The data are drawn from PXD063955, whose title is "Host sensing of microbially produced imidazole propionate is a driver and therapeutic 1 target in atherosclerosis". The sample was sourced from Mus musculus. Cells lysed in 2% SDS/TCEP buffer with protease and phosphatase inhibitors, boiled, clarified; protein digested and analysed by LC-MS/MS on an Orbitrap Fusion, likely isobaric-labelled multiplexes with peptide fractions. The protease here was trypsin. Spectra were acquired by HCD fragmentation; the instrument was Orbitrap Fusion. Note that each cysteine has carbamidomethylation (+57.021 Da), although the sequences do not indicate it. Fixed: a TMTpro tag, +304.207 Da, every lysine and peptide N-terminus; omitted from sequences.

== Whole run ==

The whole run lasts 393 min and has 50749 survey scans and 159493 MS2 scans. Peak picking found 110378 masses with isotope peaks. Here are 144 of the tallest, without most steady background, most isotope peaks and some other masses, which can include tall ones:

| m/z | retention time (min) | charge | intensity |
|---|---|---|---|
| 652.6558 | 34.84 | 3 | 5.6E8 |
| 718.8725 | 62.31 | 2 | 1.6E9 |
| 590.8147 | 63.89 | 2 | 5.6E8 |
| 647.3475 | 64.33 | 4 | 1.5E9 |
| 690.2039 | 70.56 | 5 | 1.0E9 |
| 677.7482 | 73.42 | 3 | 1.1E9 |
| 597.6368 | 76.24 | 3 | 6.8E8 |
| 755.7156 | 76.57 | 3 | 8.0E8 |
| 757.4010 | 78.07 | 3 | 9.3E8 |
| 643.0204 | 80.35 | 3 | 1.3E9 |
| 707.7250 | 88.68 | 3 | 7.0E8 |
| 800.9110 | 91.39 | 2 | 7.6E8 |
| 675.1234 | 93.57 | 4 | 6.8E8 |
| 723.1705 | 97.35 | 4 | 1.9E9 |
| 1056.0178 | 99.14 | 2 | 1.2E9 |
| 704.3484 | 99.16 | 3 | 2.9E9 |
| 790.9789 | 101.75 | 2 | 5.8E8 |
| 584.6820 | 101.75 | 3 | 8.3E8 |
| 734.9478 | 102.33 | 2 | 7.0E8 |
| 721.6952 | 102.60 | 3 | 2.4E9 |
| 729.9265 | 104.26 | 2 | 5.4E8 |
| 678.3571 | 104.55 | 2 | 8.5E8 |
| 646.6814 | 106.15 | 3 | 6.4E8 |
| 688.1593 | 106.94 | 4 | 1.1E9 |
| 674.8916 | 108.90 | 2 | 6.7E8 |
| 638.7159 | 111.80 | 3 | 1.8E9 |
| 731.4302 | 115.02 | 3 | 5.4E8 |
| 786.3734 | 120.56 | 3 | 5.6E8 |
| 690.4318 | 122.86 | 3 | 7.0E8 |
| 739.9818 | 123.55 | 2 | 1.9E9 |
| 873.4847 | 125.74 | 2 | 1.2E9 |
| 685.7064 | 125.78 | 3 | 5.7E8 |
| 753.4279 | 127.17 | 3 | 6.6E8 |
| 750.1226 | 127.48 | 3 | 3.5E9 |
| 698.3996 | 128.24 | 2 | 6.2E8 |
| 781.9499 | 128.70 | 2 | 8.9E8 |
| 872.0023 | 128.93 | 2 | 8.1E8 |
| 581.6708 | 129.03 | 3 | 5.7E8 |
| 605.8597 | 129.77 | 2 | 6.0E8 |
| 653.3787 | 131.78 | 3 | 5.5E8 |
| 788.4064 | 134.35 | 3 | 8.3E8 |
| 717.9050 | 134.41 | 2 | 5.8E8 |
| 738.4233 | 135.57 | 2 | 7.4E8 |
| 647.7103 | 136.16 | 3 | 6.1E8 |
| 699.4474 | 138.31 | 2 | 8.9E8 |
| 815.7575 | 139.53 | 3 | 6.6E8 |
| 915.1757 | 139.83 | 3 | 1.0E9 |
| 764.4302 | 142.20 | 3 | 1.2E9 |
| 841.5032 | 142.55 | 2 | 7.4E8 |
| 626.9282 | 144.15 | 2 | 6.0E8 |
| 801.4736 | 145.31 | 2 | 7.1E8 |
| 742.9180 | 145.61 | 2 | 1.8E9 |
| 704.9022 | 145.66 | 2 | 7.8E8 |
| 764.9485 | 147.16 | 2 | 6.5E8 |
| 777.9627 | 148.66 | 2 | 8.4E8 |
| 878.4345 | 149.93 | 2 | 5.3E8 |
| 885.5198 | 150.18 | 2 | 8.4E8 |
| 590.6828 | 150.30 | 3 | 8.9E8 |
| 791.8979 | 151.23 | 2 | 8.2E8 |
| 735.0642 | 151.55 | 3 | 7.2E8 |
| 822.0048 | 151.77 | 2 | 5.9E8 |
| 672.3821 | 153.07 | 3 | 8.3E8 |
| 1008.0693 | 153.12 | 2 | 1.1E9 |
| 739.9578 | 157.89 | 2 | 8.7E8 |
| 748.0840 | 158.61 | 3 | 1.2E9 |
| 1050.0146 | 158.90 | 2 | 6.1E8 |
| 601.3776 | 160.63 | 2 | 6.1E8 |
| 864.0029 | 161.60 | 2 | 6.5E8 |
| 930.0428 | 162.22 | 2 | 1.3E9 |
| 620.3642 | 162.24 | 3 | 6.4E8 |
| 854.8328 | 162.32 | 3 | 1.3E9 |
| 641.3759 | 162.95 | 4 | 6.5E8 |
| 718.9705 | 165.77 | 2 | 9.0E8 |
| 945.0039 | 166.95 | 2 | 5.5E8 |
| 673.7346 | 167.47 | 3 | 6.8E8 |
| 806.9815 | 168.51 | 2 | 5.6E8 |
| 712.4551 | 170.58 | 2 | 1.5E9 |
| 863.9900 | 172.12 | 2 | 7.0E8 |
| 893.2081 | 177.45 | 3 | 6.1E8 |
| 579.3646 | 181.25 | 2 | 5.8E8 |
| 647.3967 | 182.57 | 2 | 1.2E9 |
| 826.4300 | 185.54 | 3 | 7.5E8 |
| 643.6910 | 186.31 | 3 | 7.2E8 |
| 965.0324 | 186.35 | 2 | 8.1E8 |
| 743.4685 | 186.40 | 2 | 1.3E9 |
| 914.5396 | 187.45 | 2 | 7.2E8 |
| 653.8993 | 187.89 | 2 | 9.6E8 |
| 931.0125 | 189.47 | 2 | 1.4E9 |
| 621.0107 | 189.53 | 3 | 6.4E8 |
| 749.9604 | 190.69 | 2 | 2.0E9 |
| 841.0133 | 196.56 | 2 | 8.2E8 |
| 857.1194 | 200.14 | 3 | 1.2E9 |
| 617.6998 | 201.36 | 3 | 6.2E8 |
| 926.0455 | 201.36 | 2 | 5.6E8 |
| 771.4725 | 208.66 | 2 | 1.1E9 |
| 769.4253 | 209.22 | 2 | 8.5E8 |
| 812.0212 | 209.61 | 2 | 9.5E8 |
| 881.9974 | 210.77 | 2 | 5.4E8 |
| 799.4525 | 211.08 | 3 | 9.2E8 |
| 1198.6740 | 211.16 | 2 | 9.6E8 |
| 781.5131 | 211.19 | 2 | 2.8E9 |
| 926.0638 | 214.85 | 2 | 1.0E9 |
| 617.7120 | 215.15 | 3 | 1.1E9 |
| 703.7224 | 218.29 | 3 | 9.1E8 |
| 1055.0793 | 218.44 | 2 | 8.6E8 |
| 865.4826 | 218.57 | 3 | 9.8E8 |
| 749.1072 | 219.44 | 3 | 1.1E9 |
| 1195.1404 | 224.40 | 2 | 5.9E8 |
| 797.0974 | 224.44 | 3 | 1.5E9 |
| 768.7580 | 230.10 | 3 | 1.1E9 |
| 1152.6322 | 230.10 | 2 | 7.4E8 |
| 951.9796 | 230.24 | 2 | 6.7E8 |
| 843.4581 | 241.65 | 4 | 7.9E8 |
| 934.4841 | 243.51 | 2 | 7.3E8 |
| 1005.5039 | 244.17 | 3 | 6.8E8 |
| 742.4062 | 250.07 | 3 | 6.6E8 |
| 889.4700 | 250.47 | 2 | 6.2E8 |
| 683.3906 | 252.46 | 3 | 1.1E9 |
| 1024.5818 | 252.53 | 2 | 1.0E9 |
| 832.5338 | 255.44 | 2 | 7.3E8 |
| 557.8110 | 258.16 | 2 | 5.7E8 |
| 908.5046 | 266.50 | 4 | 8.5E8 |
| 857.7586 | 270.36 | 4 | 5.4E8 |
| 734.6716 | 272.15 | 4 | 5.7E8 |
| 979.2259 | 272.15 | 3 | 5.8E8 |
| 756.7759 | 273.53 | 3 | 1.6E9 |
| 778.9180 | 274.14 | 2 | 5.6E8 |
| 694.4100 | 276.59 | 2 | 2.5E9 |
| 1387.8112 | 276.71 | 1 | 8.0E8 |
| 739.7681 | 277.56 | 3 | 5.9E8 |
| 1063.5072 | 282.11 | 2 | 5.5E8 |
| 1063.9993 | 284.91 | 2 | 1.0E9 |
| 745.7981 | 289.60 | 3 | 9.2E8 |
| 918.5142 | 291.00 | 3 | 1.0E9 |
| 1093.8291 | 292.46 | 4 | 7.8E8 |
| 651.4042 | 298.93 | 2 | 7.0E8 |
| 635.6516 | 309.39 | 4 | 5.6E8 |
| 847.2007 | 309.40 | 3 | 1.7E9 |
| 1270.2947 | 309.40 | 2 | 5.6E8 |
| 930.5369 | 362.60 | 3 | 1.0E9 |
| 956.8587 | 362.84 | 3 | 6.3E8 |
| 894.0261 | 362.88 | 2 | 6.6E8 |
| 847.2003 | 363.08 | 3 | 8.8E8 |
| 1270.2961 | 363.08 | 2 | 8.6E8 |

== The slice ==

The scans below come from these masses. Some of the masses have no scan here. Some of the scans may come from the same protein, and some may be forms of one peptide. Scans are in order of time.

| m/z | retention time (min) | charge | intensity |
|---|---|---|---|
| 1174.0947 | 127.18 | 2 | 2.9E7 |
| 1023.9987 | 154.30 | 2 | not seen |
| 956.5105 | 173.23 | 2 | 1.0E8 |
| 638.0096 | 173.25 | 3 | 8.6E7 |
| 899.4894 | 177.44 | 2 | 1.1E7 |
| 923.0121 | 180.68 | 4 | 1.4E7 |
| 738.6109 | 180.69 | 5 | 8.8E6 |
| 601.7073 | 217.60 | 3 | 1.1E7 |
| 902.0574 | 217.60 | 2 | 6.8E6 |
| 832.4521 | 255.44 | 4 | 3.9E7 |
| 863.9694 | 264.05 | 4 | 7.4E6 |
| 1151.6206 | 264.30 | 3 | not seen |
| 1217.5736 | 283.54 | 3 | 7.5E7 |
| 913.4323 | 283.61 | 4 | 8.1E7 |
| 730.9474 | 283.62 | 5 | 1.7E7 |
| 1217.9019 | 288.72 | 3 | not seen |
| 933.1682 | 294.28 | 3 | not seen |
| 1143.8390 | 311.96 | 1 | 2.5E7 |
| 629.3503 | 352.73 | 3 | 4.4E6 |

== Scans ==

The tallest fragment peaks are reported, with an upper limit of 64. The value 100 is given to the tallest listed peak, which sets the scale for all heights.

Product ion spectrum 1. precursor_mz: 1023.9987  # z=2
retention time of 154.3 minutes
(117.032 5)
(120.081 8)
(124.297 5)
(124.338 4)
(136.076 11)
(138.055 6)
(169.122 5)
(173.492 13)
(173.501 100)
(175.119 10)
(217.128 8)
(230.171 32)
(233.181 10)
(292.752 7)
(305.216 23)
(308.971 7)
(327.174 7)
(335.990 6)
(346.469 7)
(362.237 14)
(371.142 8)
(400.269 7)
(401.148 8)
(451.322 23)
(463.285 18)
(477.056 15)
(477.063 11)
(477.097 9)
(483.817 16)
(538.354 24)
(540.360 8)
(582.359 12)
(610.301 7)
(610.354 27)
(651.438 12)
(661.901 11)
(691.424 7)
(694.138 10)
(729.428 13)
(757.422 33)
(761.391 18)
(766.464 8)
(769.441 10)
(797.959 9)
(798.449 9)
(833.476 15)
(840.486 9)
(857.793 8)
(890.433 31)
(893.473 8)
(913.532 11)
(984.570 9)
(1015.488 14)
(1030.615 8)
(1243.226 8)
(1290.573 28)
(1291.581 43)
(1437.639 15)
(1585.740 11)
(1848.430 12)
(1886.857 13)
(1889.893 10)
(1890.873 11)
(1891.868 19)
Plausible peptides: {"GTFFPMGDEGASSQVGR": "good"}
From: Protein deacetylase HDAC6 (Hdac6, Q9Z2V5)
Interpreted peaks:
(117.032 5) ?
(120.081 8) immonium F
(124.297 5) ?
(124.338 4) ?
(136.076 11) ?
(138.055 6) ?
(169.122 5) ?
(173.492 13) ?
(173.501 100) ?
(175.119 10) y1
(217.128 8) ?
(230.171 32) ?
(233.181 10) ?
(292.752 7) ?
(305.216 23) tag ion
(308.971 7) ?
(327.174 7) ?
(335.990 6) ?
(346.469 7) ?
(362.237 14) b1
(371.142 8) ?
(400.269 7) ?
(401.148 8) internal PMGD
(451.322 23) ?
(463.285 18) b2
(477.056 15) ?
(477.063 11) ?
(477.097 9) ?
(483.817 16) ?
(538.354 24) ?
(540.360 8) ?
(582.359 12) a3
(610.301 7) ?
(610.354 27) b3
(651.438 12) ?
(661.901 11) ?
(691.424 7) ?
(694.138 10) ?
(729.428 13) a4
(757.422 33) b4
(761.391 18) y8
(766.464 8) ?
(769.441 10) ?
(797.959 9) ?
(798.449 9) ?
(833.476 15) ?
(840.486 9) ?
(857.793 8) ?
(890.433 31) y9
(893.473 8) ?
(913.532 11) ?
(984.570 9) ?
(1015.488 14) parent-NH3²⁺
(1030.615 8) ?
(1243.226 8) ?
(1290.573 28) y13
(1291.581 43) y13+i
(1437.639 15) y14
(1585.740 11) ?
(1848.430 12) ?
(1886.857 13) ?
(1889.893 10) ?
(1890.873 11) ?
(1891.868 19) ?

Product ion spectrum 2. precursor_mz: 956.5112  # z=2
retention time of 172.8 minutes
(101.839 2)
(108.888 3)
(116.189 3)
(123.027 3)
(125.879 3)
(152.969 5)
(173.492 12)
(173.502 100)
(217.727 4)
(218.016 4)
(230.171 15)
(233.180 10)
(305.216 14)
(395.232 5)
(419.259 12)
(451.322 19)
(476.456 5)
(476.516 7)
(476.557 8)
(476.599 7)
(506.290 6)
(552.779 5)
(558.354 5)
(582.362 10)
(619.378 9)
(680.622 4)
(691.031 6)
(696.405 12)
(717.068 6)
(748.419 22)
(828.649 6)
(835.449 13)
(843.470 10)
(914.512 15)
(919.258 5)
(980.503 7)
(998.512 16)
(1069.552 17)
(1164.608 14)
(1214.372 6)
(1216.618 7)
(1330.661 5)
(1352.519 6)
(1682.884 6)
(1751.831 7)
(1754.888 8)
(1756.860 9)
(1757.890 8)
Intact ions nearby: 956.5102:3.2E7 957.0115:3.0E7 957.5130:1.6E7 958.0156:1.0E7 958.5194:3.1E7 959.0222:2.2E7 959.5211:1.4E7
Plausible peptides: {"NSLESYAFNMK": "firm"}
From: Heat shock cognate 71 kDa protein (Hspa8, P63017)
Interpreted peaks:
(101.839 2) ?
(108.888 3) ?
(116.189 3) ?
(123.027 3) ?
(125.879 3) ?
(152.969 5) ?
(173.492 12) ?
(173.502 100) ?
(217.727 4) ?
(218.016 4) ?
(230.171 15) ?
(233.180 10) ?
(305.216 14) tag ion
(395.232 5) ?
(419.259 12) b1
(451.322 19) y1
(476.456 5) ?
(476.516 7) ?
(476.557 8) ?
(476.599 7) ?
(506.290 6) b2
(552.779 5) ?
(558.354 5) ?
(582.362 10) y2
(619.378 9) b3
(680.622 4) ?
(691.031 6) ?
(696.405 12) y3
(717.068 6) ?
(748.419 22) b4
(828.649 6) ?
(835.449 13) b5
(843.470 10) y4
(914.512 15) y5
(919.258 5) ?
(980.503 7) b6-H2O
(998.512 16) b6
(1069.552 17) b7
(1164.608 14) y7
(1214.372 6) ?
(1216.618 7) b8
(1330.661 5) b9
(1352.519 6) ?
(1682.884 6) ?
(1751.831 7) ?
(1754.888 8) ?
(1756.860 9) ?
(1757.890 8) ?

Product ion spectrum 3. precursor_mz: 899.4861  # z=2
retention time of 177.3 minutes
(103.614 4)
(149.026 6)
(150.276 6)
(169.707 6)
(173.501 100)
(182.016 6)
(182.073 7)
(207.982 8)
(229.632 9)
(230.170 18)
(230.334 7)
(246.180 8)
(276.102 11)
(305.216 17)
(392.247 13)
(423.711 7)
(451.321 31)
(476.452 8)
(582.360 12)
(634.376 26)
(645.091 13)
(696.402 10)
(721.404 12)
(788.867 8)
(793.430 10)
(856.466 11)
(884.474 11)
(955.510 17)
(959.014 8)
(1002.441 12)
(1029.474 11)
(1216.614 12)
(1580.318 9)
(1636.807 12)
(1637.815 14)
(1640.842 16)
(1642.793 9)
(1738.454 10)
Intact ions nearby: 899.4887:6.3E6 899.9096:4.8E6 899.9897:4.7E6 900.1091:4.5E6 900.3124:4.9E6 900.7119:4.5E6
Relative to scan 2, this peptide measures about 114.05 Da lighter. Recurring here: that scan's y1, y2 and y3. Moved by the same mass: scan 2's b2 to 392.25 (b1 here), b4 to 634.38 (b3 here), b5 to 721.40 (b4 here), b6 to 884.47 (b5 here), b7 to 955.51 (b6 here).
Plausible peptides: {"SLESYAFNMK": "firm"}
From: Heat shock cognate 71 kDa protein (Hspa8, P63017)
Interpreted peaks:
(103.614 4) ?
(149.026 6) ?
(150.276 6) ?
(169.707 6) ?
(173.501 100) ?
(182.016 6) ?
(182.073 7) ?
(207.982 8) ?
(229.632 9) ?
(230.170 18) ?
(230.334 7) ?
(246.180 8) ?
(276.102 11) ?
(305.216 17) tag ion
(392.247 13) b1
(423.711 7) ?
(451.321 31) y1
(476.452 8) ?
(582.360 12) y2
(634.376 26) b3
(645.091 13) ?
(696.402 10) y3
(721.404 12) b4
(788.867 8) ?
(793.430 10) ?
(856.466 11) ?
(884.474 11) b5
(955.510 17) b6
(959.014 8) ?
(1002.441 12) ?
(1029.474 11) ?
(1216.614 12) b8
(1580.318 9) ?
(1636.807 12) ?
(1637.815 14) ?
(1640.842 16) ?
(1642.793 9) ?
(1738.454 10) ?

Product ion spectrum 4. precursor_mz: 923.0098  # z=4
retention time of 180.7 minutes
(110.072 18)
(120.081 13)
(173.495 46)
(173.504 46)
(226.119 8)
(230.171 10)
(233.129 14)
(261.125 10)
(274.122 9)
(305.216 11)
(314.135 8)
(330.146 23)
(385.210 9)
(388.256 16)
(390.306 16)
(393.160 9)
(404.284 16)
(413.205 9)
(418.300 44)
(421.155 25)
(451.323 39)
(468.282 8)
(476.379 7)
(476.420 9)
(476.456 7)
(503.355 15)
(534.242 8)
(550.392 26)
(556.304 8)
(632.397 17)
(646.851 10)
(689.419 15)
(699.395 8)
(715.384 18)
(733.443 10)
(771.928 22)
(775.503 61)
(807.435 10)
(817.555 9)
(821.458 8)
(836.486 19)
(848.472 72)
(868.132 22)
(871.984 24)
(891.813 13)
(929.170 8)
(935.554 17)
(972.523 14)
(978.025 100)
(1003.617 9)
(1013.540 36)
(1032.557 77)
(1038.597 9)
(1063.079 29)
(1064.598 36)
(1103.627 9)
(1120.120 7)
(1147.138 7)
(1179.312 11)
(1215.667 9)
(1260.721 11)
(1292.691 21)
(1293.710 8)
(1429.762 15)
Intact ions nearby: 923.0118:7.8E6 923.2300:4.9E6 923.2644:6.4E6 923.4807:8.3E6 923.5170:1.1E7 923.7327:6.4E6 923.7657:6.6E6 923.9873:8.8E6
Plausible peptides: {"LPSSFVEPVHSEPVKDEDALEPQVK": "firm"}
From: A-kinase anchor protein 1, mitochondrial (Akap1, O08715)
Interpreted peaks:
(110.072 18) immonium H
(120.081 13) immonium F
(173.495 46) ?
(173.504 46) ?
(226.119 8) ?
(230.171 10) ?
(233.129 14) ?
(261.125 10) ?
(274.122 9) ?
(305.216 11) tag ion
(314.135 8) internal SEP
(330.146 23) ?
(385.210 9) ?
(388.256 16) y4²⁺
(390.306 16) a1
(393.160 9) ?
(404.284 16) ?
(413.205 9) internal SEPV
(418.300 44) b1
(421.155 25) ?
(451.323 39) y1
(468.282 8) ?
(476.379 7) ?
(476.420 9) ?
(476.456 7) ?
(503.355 15) ?
(534.242 8) ?
(550.392 26) y2
(556.304 8) ?
(632.397 17) ?
(646.851 10) ?
(689.419 15) b4
(699.395 8) b10²⁺
(715.384 18) y10-H2O²⁺
(733.443 10) ?
(771.928 22) ?
(775.503 61) y4
(807.435 10) b12²⁺
(817.555 9) ?
(821.458 8) ?
(836.486 19) b5
(848.472 72) ?
(868.132 22) ?
(871.984 24) ?
(891.813 13) ?
(929.170 8) b20³⁺
(935.554 17) b6
(972.523 14) ?
(978.025 100) ?
(1003.617 9) ?
(1013.540 36) ?
(1032.557 77) ?
(1038.597 9) y13²⁺
(1063.079 29) ?
(1064.598 36) b7
(1103.627 9) ?
(1120.120 7) ?
(1147.138 7) ?
(1179.312 11) ?
(1215.667 9) ?
(1260.721 11) b9
(1292.691 21) b18-NH3²⁺
(1293.710 8) ?
(1429.762 15) y10-H2O
Apparently also in the isolation window: VVETDPSPYCIVAPDTVIHCEGEPIKR, 4+, precursor 923.24. Ions: b2 503.36, b3 632.40, b4 733.44, b5 848.47, b7 1032.56

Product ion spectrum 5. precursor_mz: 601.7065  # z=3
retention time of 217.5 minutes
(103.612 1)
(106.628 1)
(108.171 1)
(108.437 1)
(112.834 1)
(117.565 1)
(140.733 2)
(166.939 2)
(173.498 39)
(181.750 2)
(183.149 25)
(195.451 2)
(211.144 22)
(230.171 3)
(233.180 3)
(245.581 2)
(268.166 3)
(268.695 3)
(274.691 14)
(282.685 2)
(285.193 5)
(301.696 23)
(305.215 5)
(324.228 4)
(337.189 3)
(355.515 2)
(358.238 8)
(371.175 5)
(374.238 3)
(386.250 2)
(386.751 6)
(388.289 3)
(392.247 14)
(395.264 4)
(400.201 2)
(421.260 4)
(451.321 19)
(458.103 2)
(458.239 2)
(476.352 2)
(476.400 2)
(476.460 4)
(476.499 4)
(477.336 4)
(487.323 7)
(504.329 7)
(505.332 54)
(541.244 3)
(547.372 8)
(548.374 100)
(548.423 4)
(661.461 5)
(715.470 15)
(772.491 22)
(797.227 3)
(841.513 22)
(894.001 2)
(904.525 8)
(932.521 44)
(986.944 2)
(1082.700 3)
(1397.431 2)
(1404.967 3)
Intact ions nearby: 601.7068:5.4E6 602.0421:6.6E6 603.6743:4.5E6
Plausible peptides: {"SIPLGCPLLPK": "firm"}
From: A-kinase anchor protein 1, mitochondrial (Akap1, O08715)
Interpreted peaks:
(103.612 1) ?
(106.628 1) ?
(108.171 1) ?
(108.437 1) ?
(112.834 1) ?
(117.565 1) ?
(140.733 2) ?
(166.939 2) ?
(173.498 39) ?
(181.750 2) ?
(183.149 25) internal IP-CO
(195.451 2) ?
(211.144 22) internal IP
(230.171 3) ?
(233.180 3) ?
(245.581 2) ?
(268.166 3) internal PLG
(268.695 3) ?
(274.691 14) y2²⁺
(282.685 2) ?
(285.193 5) ?
(301.696 23) ?
(305.215 5) tag ion
(324.228 4) internal IPL
(337.189 3) ?
(355.515 2) ?
(358.238 8) ?
(371.175 5) internal CPL
(374.238 3) ?
(386.250 2) ?
(386.751 6) ?
(388.289 3) ?
(392.247 14) b1
(395.264 4) ?
(400.201 2) ?
(421.260 4) ?
(451.321 19) y1
(458.103 2) ?
(458.239 2) ?
(476.352 2) ?
(476.400 2) ?
(476.460 4) ?
(476.499 4) ?
(477.336 4) a2
(487.323 7) b2-H2O
(504.329 7) ?
(505.332 54) b2
(541.244 3) ?
(547.372 8) ?
(548.374 100) y2
(548.423 4) ?
(661.461 5) y3
(715.470 15) b4
(772.491 22) b5
(797.227 3) ?
(841.513 22) ?
(894.001 2) ?
(904.525 8) a6
(932.521 44) b6
(986.944 2) ?
(1082.700 3) ?
(1397.431 2) ?
(1404.967 3) ?

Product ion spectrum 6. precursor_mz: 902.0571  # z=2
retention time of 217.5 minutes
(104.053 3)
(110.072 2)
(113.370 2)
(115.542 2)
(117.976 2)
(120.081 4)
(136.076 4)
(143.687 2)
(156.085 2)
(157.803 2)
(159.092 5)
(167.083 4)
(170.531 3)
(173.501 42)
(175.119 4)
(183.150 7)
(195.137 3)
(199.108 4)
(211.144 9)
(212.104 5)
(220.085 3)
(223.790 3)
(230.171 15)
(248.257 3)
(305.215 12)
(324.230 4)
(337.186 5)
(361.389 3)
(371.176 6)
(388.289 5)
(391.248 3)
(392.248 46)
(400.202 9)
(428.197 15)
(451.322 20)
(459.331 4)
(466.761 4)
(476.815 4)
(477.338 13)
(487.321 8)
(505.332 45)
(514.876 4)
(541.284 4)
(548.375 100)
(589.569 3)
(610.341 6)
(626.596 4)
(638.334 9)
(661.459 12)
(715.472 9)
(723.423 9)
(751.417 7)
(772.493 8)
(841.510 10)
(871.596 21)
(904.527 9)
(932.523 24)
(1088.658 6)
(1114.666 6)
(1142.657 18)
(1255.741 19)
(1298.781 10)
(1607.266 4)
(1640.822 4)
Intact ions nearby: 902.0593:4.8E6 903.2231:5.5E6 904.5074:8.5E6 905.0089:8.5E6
The same neutral mass as scan 5, in a different charge state and at about the same time. Recurring here: scan 5's b1, b2, b4, b5, b6, y1, y2 and y3.
Plausible peptides: {"SIPLGCPLLPK": "firm"}
From: A-kinase anchor protein 1, mitochondrial (Akap1, O08715)
Interpreted peaks:
(104.053 3) ?
(110.072 2) ?
(113.370 2) ?
(115.542 2) ?
(117.976 2) ?
(120.081 4) ?
(136.076 4) ?
(143.687 2) ?
(156.085 2) ?
(157.803 2) ?
(159.092 5) ?
(167.083 4) ?
(170.531 3) ?
(173.501 42) ?
(175.119 4) ?
(183.150 7) internal IP-CO
(195.137 3) ?
(199.108 4) ?
(211.144 9) internal IP
(212.104 5) ?
(220.085 3) ?
(223.790 3) ?
(230.171 15) ?
(248.257 3) ?
(305.215 12) tag ion
(324.230 4) internal IPL
(337.186 5) ?
(361.389 3) ?
(371.176 6) internal CPL
(388.289 5) ?
(391.248 3) ?
(392.248 46) b1
(400.202 9) ?
(428.197 15) internal PLGC
(451.322 20) y1
(459.331 4) ?
(466.761 4) ?
(476.815 4) ?
(477.338 13) a2
(487.321 8) b2-H2O
(505.332 45) b2
(514.876 4) ?
(541.284 4) ?
(548.375 100) y2
(589.569 3) ?
(610.341 6) ?
(626.596 4) ?
(638.334 9) internal PLGCPL
(661.459 12) y3
(715.472 9) b4
(723.423 9) ?
(751.417 7) ?
(772.493 8) b5
(841.510 10) ?
(871.596 21) y5
(904.527 9) a6
(932.523 24) b6
(1088.658 6) y7
(1114.666 6) a8
(1142.657 18) b8
(1255.741 19) b9
(1298.781 10) y9
(1607.266 4) ?
(1640.822 4) ?

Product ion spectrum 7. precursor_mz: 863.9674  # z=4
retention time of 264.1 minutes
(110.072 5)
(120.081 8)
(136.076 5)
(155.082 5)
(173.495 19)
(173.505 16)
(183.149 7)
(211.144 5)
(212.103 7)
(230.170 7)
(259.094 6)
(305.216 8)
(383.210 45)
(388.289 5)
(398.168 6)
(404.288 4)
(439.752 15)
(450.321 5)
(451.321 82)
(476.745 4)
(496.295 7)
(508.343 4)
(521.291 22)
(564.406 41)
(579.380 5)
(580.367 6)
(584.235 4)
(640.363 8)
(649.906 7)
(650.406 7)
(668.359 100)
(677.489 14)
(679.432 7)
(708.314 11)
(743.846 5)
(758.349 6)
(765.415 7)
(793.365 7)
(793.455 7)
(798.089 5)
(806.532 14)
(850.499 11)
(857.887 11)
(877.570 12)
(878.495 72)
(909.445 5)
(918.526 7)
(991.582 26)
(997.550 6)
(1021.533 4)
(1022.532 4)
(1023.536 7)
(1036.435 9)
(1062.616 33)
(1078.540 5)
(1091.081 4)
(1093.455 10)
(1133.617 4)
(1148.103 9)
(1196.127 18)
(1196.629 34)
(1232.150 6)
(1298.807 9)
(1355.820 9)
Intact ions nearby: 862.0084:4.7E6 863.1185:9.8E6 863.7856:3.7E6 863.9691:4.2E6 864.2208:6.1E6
Plausible peptides: {"SEFPILAPGGGEGEEVSHGPPQVAELLK": "firm"}
From: A-kinase anchor protein 1, mitochondrial (Akap1, O08715)
Interpreted peaks:
(110.072 5) immonium H
(120.081 8) immonium F
(136.076 5) ?
(155.082 5) internal PG
(173.495 19) ?
(173.505 16) ?
(183.149 7) internal PI-CO
(211.144 5) internal PI
(212.103 7) internal PGG
(230.170 7) ?
(259.094 6) internal EE
(305.216 8) tag ion
(383.210 45) ?
(388.289 5) ?
(398.168 6) internal PGGGE
(404.288 4) ?
(439.752 15) ?
(450.321 5) ?
(451.321 82) y1
(476.745 4) ?
(496.295 7) ?
(508.343 4) ?
(521.291 22) b2
(564.406 41) y2
(579.380 5) ?
(580.367 6) ?
(584.235 4) ?
(640.363 8) a3
(649.906 7) y9²⁺
(650.406 7) y9²⁺+i
(668.359 100) b3
(677.489 14) y3
(679.432 7) ?
(708.314 11) ?
(743.846 5) ?
(758.349 6) ?
(765.415 7) b4
(793.365 7) ?
(793.455 7) ?
(798.089 5) ?
(806.532 14) y4
(850.499 11) a5
(857.887 11) ?
(877.570 12) y5
(878.495 72) b5
(909.445 5) ?
(918.526 7) ?
(991.582 26) b6
(997.550 6) y16²⁺
(1021.533 4) ?
(1022.532 4) ?
(1023.536 7) ?
(1036.435 9) ?
(1062.616 33) b7
(1078.540 5) ?
(1091.081 4) ?
(1093.455 10) ?
(1133.617 4) ?
(1148.103 9) ?
(1196.127 18) y21²⁺
(1196.629 34) y21²⁺+i
(1232.150 6) ?
(1298.807 9) y9
(1355.820 9) y10

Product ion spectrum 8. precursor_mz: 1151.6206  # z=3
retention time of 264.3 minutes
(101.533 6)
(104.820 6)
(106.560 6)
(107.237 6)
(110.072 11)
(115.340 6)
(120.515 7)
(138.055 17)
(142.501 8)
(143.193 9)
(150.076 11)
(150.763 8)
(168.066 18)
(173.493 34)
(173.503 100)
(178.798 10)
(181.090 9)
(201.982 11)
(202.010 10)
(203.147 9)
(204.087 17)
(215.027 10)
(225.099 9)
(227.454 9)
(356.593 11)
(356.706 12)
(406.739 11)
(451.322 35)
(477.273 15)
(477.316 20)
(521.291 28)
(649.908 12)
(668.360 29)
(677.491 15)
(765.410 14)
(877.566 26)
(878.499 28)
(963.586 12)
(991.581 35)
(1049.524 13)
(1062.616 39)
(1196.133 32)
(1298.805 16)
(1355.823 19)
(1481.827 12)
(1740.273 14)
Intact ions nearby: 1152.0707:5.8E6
Same neutral mass as scan 7, at another charge and at about the same time. The peaks in common include that scan's b7, y1, y3, y5, y9, y9²⁺, y10 and y21²⁺.
Plausible peptides: {"SEFPILAPGGGEGEEVSHGPPQVAELLK": "good"}
From: A-kinase anchor protein 1, mitochondrial (Akap1, O08715)
Interpreted peaks:
(101.533 6) ?
(104.820 6) ?
(106.560 6) ?
(107.237 6) ?
(110.072 11) immonium H
(115.340 6) ?
(120.515 7) ?
(138.055 17) ?
(142.501 8) ?
(143.193 9) ?
(150.076 11) ?
(150.763 8) ?
(168.066 18) ?
(173.493 34) ?
(173.503 100) ?
(178.798 10) ?
(181.090 9) ?
(201.982 11) ?
(202.010 10) ?
(203.147 9) ?
(204.087 17) ?
(215.027 10) ?
(225.099 9) internal SH
(227.454 9) ?
(356.593 11) ?
(356.706 12) ?
(406.739 11) ?
(451.322 35) y1
(477.273 15) ?
(477.316 20) ?
(521.291 28) b2
(649.908 12) y9²⁺
(668.360 29) b3
(677.491 15) y3
(765.410 14) b4
(877.566 26) y5
(878.499 28) b5
(963.586 12) a6
(991.581 35) b6
(1049.524 13) b18²⁺
(1062.616 39) b7
(1196.133 32) y21²⁺
(1298.805 16) y9
(1355.823 19) y10
(1481.827 12) ?
(1740.273 14) ?

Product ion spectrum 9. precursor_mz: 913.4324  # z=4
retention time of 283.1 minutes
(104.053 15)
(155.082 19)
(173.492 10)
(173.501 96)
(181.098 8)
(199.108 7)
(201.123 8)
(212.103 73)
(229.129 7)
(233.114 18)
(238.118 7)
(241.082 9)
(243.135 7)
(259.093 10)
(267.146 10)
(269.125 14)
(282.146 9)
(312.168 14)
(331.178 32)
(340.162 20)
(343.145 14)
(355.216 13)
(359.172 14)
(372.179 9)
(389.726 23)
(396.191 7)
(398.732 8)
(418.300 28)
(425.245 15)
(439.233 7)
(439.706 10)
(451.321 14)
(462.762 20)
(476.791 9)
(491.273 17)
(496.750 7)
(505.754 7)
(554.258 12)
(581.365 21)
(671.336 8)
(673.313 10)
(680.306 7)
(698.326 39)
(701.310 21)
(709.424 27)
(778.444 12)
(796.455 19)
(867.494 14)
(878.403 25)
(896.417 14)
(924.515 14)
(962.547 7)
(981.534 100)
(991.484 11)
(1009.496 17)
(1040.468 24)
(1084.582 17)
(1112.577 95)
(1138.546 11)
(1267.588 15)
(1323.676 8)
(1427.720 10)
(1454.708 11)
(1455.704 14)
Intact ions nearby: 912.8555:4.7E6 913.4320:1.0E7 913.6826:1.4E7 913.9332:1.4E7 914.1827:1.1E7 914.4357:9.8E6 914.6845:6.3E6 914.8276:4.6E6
Plausible peptides: {"LYQSAGGMPGGMPGGFPGGGAPPSGGASSGPTIEEVD": "good"}
From: Heat shock cognate 71 kDa protein (Hspa8, P63017)
Interpreted peaks:
(104.053 15) immonium M
(155.082 19) ?
(173.492 10) ?
(173.501 96) ?
(181.098 8) ?
(199.108 7) ?
(201.123 8) ?
(212.103 73) internal PGG
(229.129 7) ?
(233.114 18) y2
(238.118 7) ?
(241.082 9) ?
(243.135 7) ?
(259.093 10) ?
(267.146 10) ?
(269.125 14) internal PGGG
(282.146 9) internal PPS
(312.168 14) ?
(331.178 32) ?
(340.162 20) internal PGGGA
(343.145 14) internal GGMP
(355.216 13) ?
(359.172 14) internal PGGF
(372.179 9) internal IEE
(389.726 23) ?
(396.191 7) internal PPSGG
(398.732 8) ?
(418.300 28) b1
(425.245 15) ?
(439.233 7) ?
(439.706 10) ?
(451.321 14) ?
(462.762 20) ?
(476.791 9) ?
(491.273 17) ?
(496.750 7) ?
(505.754 7) ?
(554.258 12) ?
(581.365 21) b2
(671.336 8) ?
(673.313 10) ?
(680.306 7) ?
(698.326 39) ?
(701.310 21) ?
(709.424 27) b3
(778.444 12) b4-H2O
(796.455 19) b4
(867.494 14) b5
(878.403 25) ?
(896.417 14) ?
(924.515 14) b6
(962.547 7) ?
(981.534 100) b7
(991.484 11) ?
(1009.496 17) ?
(1040.468 24) ?
(1084.582 17) a8
(1112.577 95) b8
(1138.546 11) ?
(1267.588 15) ?
(1323.676 8) b11
(1427.720 10) ?
(1454.708 11) b12
(1455.704 14) b12+i

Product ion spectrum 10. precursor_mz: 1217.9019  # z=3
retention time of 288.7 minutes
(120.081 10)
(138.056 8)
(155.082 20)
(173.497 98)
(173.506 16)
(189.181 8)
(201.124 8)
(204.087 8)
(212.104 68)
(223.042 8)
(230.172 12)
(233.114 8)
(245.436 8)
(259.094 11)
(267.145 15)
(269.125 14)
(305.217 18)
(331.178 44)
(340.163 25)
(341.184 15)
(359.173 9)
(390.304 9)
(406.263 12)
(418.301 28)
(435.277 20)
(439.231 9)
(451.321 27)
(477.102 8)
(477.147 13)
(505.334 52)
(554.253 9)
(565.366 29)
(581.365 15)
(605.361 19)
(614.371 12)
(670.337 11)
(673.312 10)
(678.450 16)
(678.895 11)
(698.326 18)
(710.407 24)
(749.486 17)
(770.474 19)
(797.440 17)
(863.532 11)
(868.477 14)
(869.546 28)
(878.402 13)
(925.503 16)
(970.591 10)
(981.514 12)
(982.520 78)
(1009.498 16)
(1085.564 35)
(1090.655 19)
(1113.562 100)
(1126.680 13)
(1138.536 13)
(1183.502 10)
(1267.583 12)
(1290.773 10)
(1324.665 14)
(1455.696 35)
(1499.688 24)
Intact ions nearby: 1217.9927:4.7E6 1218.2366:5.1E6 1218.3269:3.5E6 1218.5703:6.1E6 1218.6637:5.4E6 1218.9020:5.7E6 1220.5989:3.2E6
Against scan 9, the neutral mass is about 0.98 Da heavier. Recurring here: scan 9's b1, b2 and y2. Moved by the same mass: that scan's b3 to 710.41, b4 to 797.44, b5 to 868.48, b6 to 925.50, b7 to 982.52.
Plausible peptides: {"LYQ[Deamidated]SAGGMPGGMPGGFPGGGAPPSGGASSGPTIEEVD": "good"}
From: Heat shock cognate 71 kDa protein (Hspa8, P63017)
Interpreted peaks:
(120.081 10) immonium F
(138.056 8) ?
(155.082 20) ?
(173.497 98) ?
(173.506 16) ?
(189.181 8) ?
(201.124 8) ?
(204.087 8) ?
(212.104 68) internal PGG
(223.042 8) ?
(230.172 12) ?
(233.114 8) y2
(245.436 8) ?
(259.094 11) ?
(267.145 15) ?
(269.125 14) internal PGGG
(305.217 18) tag ion
(331.178 44) ?
(340.163 25) internal PGGGA
(341.184 15) ?
(359.173 9) internal PGGF
(390.304 9) a1
(406.263 12) ?
(418.301 28) b1
(435.277 20) ?
(439.231 9) ?
(451.321 27) ?
(477.102 8) ?
(477.147 13) ?
(505.334 52) ?
(554.253 9) ?
(565.366 29) ?
(581.365 15) b2
(605.361 19) ?
(614.371 12) ?
(670.337 11) ?
(673.312 10) ?
(678.450 16) ?
(678.895 11) ?
(698.326 18) ?
(710.407 24) b3
(749.486 17) ?
(770.474 19) ?
(797.440 17) b4
(863.532 11) ?
(868.477 14) b5
(869.546 28) ?
(878.402 13) ?
(925.503 16) b6
(970.591 10) ?
(981.514 12) ?
(982.520 78) b7
(1009.498 16) ?
(1085.564 35) a8
(1090.655 19) ?
(1113.562 100) b8
(1126.680 13) ?
(1138.536 13) ?
(1183.502 10) ?
(1267.583 12) ?
(1290.773 10) ?
(1324.665 14) b11
(1455.696 35) b12
(1499.688 24) y16

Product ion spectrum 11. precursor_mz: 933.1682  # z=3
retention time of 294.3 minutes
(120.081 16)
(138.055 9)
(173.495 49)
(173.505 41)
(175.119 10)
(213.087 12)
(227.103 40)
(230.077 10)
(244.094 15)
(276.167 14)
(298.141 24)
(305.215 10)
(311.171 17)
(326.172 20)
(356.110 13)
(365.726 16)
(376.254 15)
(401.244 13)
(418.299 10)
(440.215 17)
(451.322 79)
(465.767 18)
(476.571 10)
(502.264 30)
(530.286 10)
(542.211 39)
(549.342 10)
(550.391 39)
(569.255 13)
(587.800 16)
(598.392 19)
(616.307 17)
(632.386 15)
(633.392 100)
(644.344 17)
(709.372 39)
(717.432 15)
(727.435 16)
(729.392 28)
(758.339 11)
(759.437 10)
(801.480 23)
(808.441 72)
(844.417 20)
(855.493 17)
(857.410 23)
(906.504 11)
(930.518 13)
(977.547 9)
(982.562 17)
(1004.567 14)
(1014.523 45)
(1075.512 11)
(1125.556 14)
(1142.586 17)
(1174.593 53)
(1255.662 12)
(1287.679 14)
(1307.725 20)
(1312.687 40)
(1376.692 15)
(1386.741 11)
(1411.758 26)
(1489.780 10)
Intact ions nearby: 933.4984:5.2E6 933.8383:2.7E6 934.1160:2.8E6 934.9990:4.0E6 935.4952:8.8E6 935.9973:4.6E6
Plausible peptides: {"LSQPAEEDLVVGLQGLDLNPETR": "firm"}
From: Protein deacetylase HDAC6 (Hdac6, Q9Z2V5)
Interpreted peaks:
(120.081 16) ?
(138.055 9) ?
(173.495 49) ?
(173.505 41) ?
(175.119 10) y1
(213.087 12) ?
(227.103 40) ?
(230.077 10) ?
(244.094 15) ?
(276.167 14) y2
(298.141 24) internal PAE
(305.215 10) tag ion
(311.171 17) ?
(326.172 20) ?
(356.110 13) ?
(365.726 16) ?
(376.254 15) ?
(401.244 13) ?
(418.299 10) b1
(440.215 17) internal DLNP
(451.322 79) ?
(465.767 18) ?
(476.571 10) ?
(502.264 30) y4
(530.286 10) ?
(542.211 39) internal PAEED
(549.342 10) ?
(550.391 39) ?
(569.255 13) ?
(587.800 16) ?
(598.392 19) ?
(616.307 17) y5
(632.386 15) ?
(633.392 100) b3
(644.344 17) ?
(709.372 39) ?
(717.432 15) ?
(727.435 16) ?
(729.392 28) y6
(758.339 11) ?
(759.437 10) ?
(801.480 23) b5
(808.441 72) ?
(844.417 20) y7
(855.493 17) ?
(857.410 23) ?
(906.504 11) ?
(930.518 13) b6
(977.547 9) ?
(982.562 17) ?
(1004.567 14) ?
(1014.523 45) y9
(1075.512 11) ?
(1125.556 14) y10-NH3
(1142.586 17) y10
(1174.593 53) b8
(1255.662 12) y11
(1287.679 14) b9
(1307.725 20) ?
(1312.687 40) y12
(1376.692 15) ?
(1386.741 11) b10
(1411.758 26) y13
(1489.780 10) ?

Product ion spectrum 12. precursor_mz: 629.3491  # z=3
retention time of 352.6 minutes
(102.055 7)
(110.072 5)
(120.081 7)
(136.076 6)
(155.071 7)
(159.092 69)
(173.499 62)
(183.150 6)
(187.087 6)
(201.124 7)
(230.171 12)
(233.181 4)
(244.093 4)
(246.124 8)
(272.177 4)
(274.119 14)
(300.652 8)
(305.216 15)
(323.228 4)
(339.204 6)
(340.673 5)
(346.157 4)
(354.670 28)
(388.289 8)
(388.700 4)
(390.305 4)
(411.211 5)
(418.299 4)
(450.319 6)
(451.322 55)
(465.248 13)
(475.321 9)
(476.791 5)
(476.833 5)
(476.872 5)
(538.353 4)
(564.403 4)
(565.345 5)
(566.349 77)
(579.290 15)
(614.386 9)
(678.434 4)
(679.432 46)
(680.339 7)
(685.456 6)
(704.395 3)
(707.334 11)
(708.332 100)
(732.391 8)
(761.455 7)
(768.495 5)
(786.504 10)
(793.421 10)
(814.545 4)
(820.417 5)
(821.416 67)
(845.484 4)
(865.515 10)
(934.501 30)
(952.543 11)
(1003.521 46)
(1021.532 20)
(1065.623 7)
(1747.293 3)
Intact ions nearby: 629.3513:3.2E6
Plausible peptides: {"CNEIISWLDK": "firm"}
From: Heat shock cognate 71 kDa protein (Hspa8, P63017)
Interpreted peaks:
(102.055 7) immonium E
(110.072 5) ?
(120.081 7) ?
(136.076 6) ?
(155.071 7) ?
(159.092 69) immonium W
(173.499 62) ?
(183.150 6) ?
(187.087 6) ?
(201.124 7) internal IS
(230.171 12) ?
(233.181 4) ?
(244.093 4) internal NE
(246.124 8) internal SW-CO
(272.177 4) ?
(274.119 14) internal SW
(300.652 8) ?
(305.216 15) tag ion
(323.228 4) ?
(339.204 6) ?
(340.673 5) ?
(346.157 4) ?
(354.670 28) ?
(388.289 8) ?
(388.700 4) ?
(390.305 4) ?
(411.211 5) ?
(418.299 4) ?
(450.319 6) ?
(451.322 55) y1
(465.248 13) b1
(475.321 9) ?
(476.791 5) ?
(476.833 5) ?
(476.872 5) ?
(538.353 4) ?
(564.403 4) ?
(565.345 5) ?
(566.349 77) y2
(579.290 15) b2
(614.386 9) ?
(678.434 4) ?
(679.432 46) y3
(680.339 7) a3
(685.456 6) ?
(704.395 3) ?
(707.334 11) ?
(708.332 100) b3
(732.391 8) ?
(761.455 7) ?
(768.495 5) ?
(786.504 10) ?
(793.421 10) a4
(814.545 4) ?
(820.417 5) ?
(821.416 67) b4
(845.484 4) ?
(865.515 10) y4
(934.501 30) b5
(952.543 11) y5
(1003.521 46) b6-H2O
(1021.532 20) b6
(1065.623 7) y6
(1747.293 3) ?

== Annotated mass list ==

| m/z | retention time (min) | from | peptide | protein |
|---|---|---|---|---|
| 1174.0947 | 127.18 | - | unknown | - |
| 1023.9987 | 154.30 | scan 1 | GTFFPMGDEGASSQVGR | Hdac6 |
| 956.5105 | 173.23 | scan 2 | NSLESYAFNMK | Hspa8 |
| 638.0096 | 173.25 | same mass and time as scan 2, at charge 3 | NSLESYAFNMK | Hspa8 |
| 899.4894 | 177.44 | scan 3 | SLESYAFNMK | Hspa8 |
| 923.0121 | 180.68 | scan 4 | LPSSFVEPVHSEPVKDEDALEPQVK | Akap1 |
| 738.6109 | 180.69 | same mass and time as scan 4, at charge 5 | LPSSFVEPVHSEPVKDEDALEPQVK | Akap1 |
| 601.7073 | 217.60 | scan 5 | SIPLGCPLLPK | Akap1 |
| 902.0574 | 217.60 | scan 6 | SIPLGCPLLPK | Akap1 |
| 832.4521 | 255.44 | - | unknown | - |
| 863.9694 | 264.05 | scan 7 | SEFPILAPGGGEGEEVSHGPPQVAELLK | Akap1 |
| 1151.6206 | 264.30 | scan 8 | SEFPILAPGGGEGEEVSHGPPQVAELLK | Akap1 |
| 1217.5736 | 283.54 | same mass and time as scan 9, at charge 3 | LYQSAGGMPGGMPGGFPGGGAPPSGGASSGPTIEEVD | Hspa8 |
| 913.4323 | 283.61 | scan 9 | LYQSAGGMPGGMPGGFPGGGAPPSGGASSGPTIEEVD | Hspa8 |
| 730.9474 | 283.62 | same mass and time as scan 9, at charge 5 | LYQSAGGMPGGMPGGFPGGGAPPSGGASSGPTIEEVD | Hspa8 |
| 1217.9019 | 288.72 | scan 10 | LYQ[Deamidated]SAGGMPGGMPGGFPGGGAPPSGGASSGPTIEEVD | Hspa8 |
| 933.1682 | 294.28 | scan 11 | LSQPAEEDLVVGLQGLDLNPETR | Hdac6 |
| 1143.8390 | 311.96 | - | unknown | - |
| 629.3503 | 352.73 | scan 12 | CNEIISWLDK | Hspa8 |

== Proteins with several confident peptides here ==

- Scans 1 and 11: 2 peptides of Protein deacetylase HDAC6 (Hdac6, Q9Z2V5). These scans cover residues 58-80 and 676-692 of its 1149 residues.
- Scans 2, 3, 9, 10 and 12: 4 peptides of Heat shock cognate 71 kDa protein (Hspa8, P63017). These scans cover residues 540-550, 574-583 and 610-646 of its 646 residues.
- Scans 4, 5, 6, 7 and 8: 3 peptides of A-kinase anchor protein 1, mitochondrial (Akap1, O08715). These scans cover residues 138-148, 220-247 and 256-280 of its 857 residues.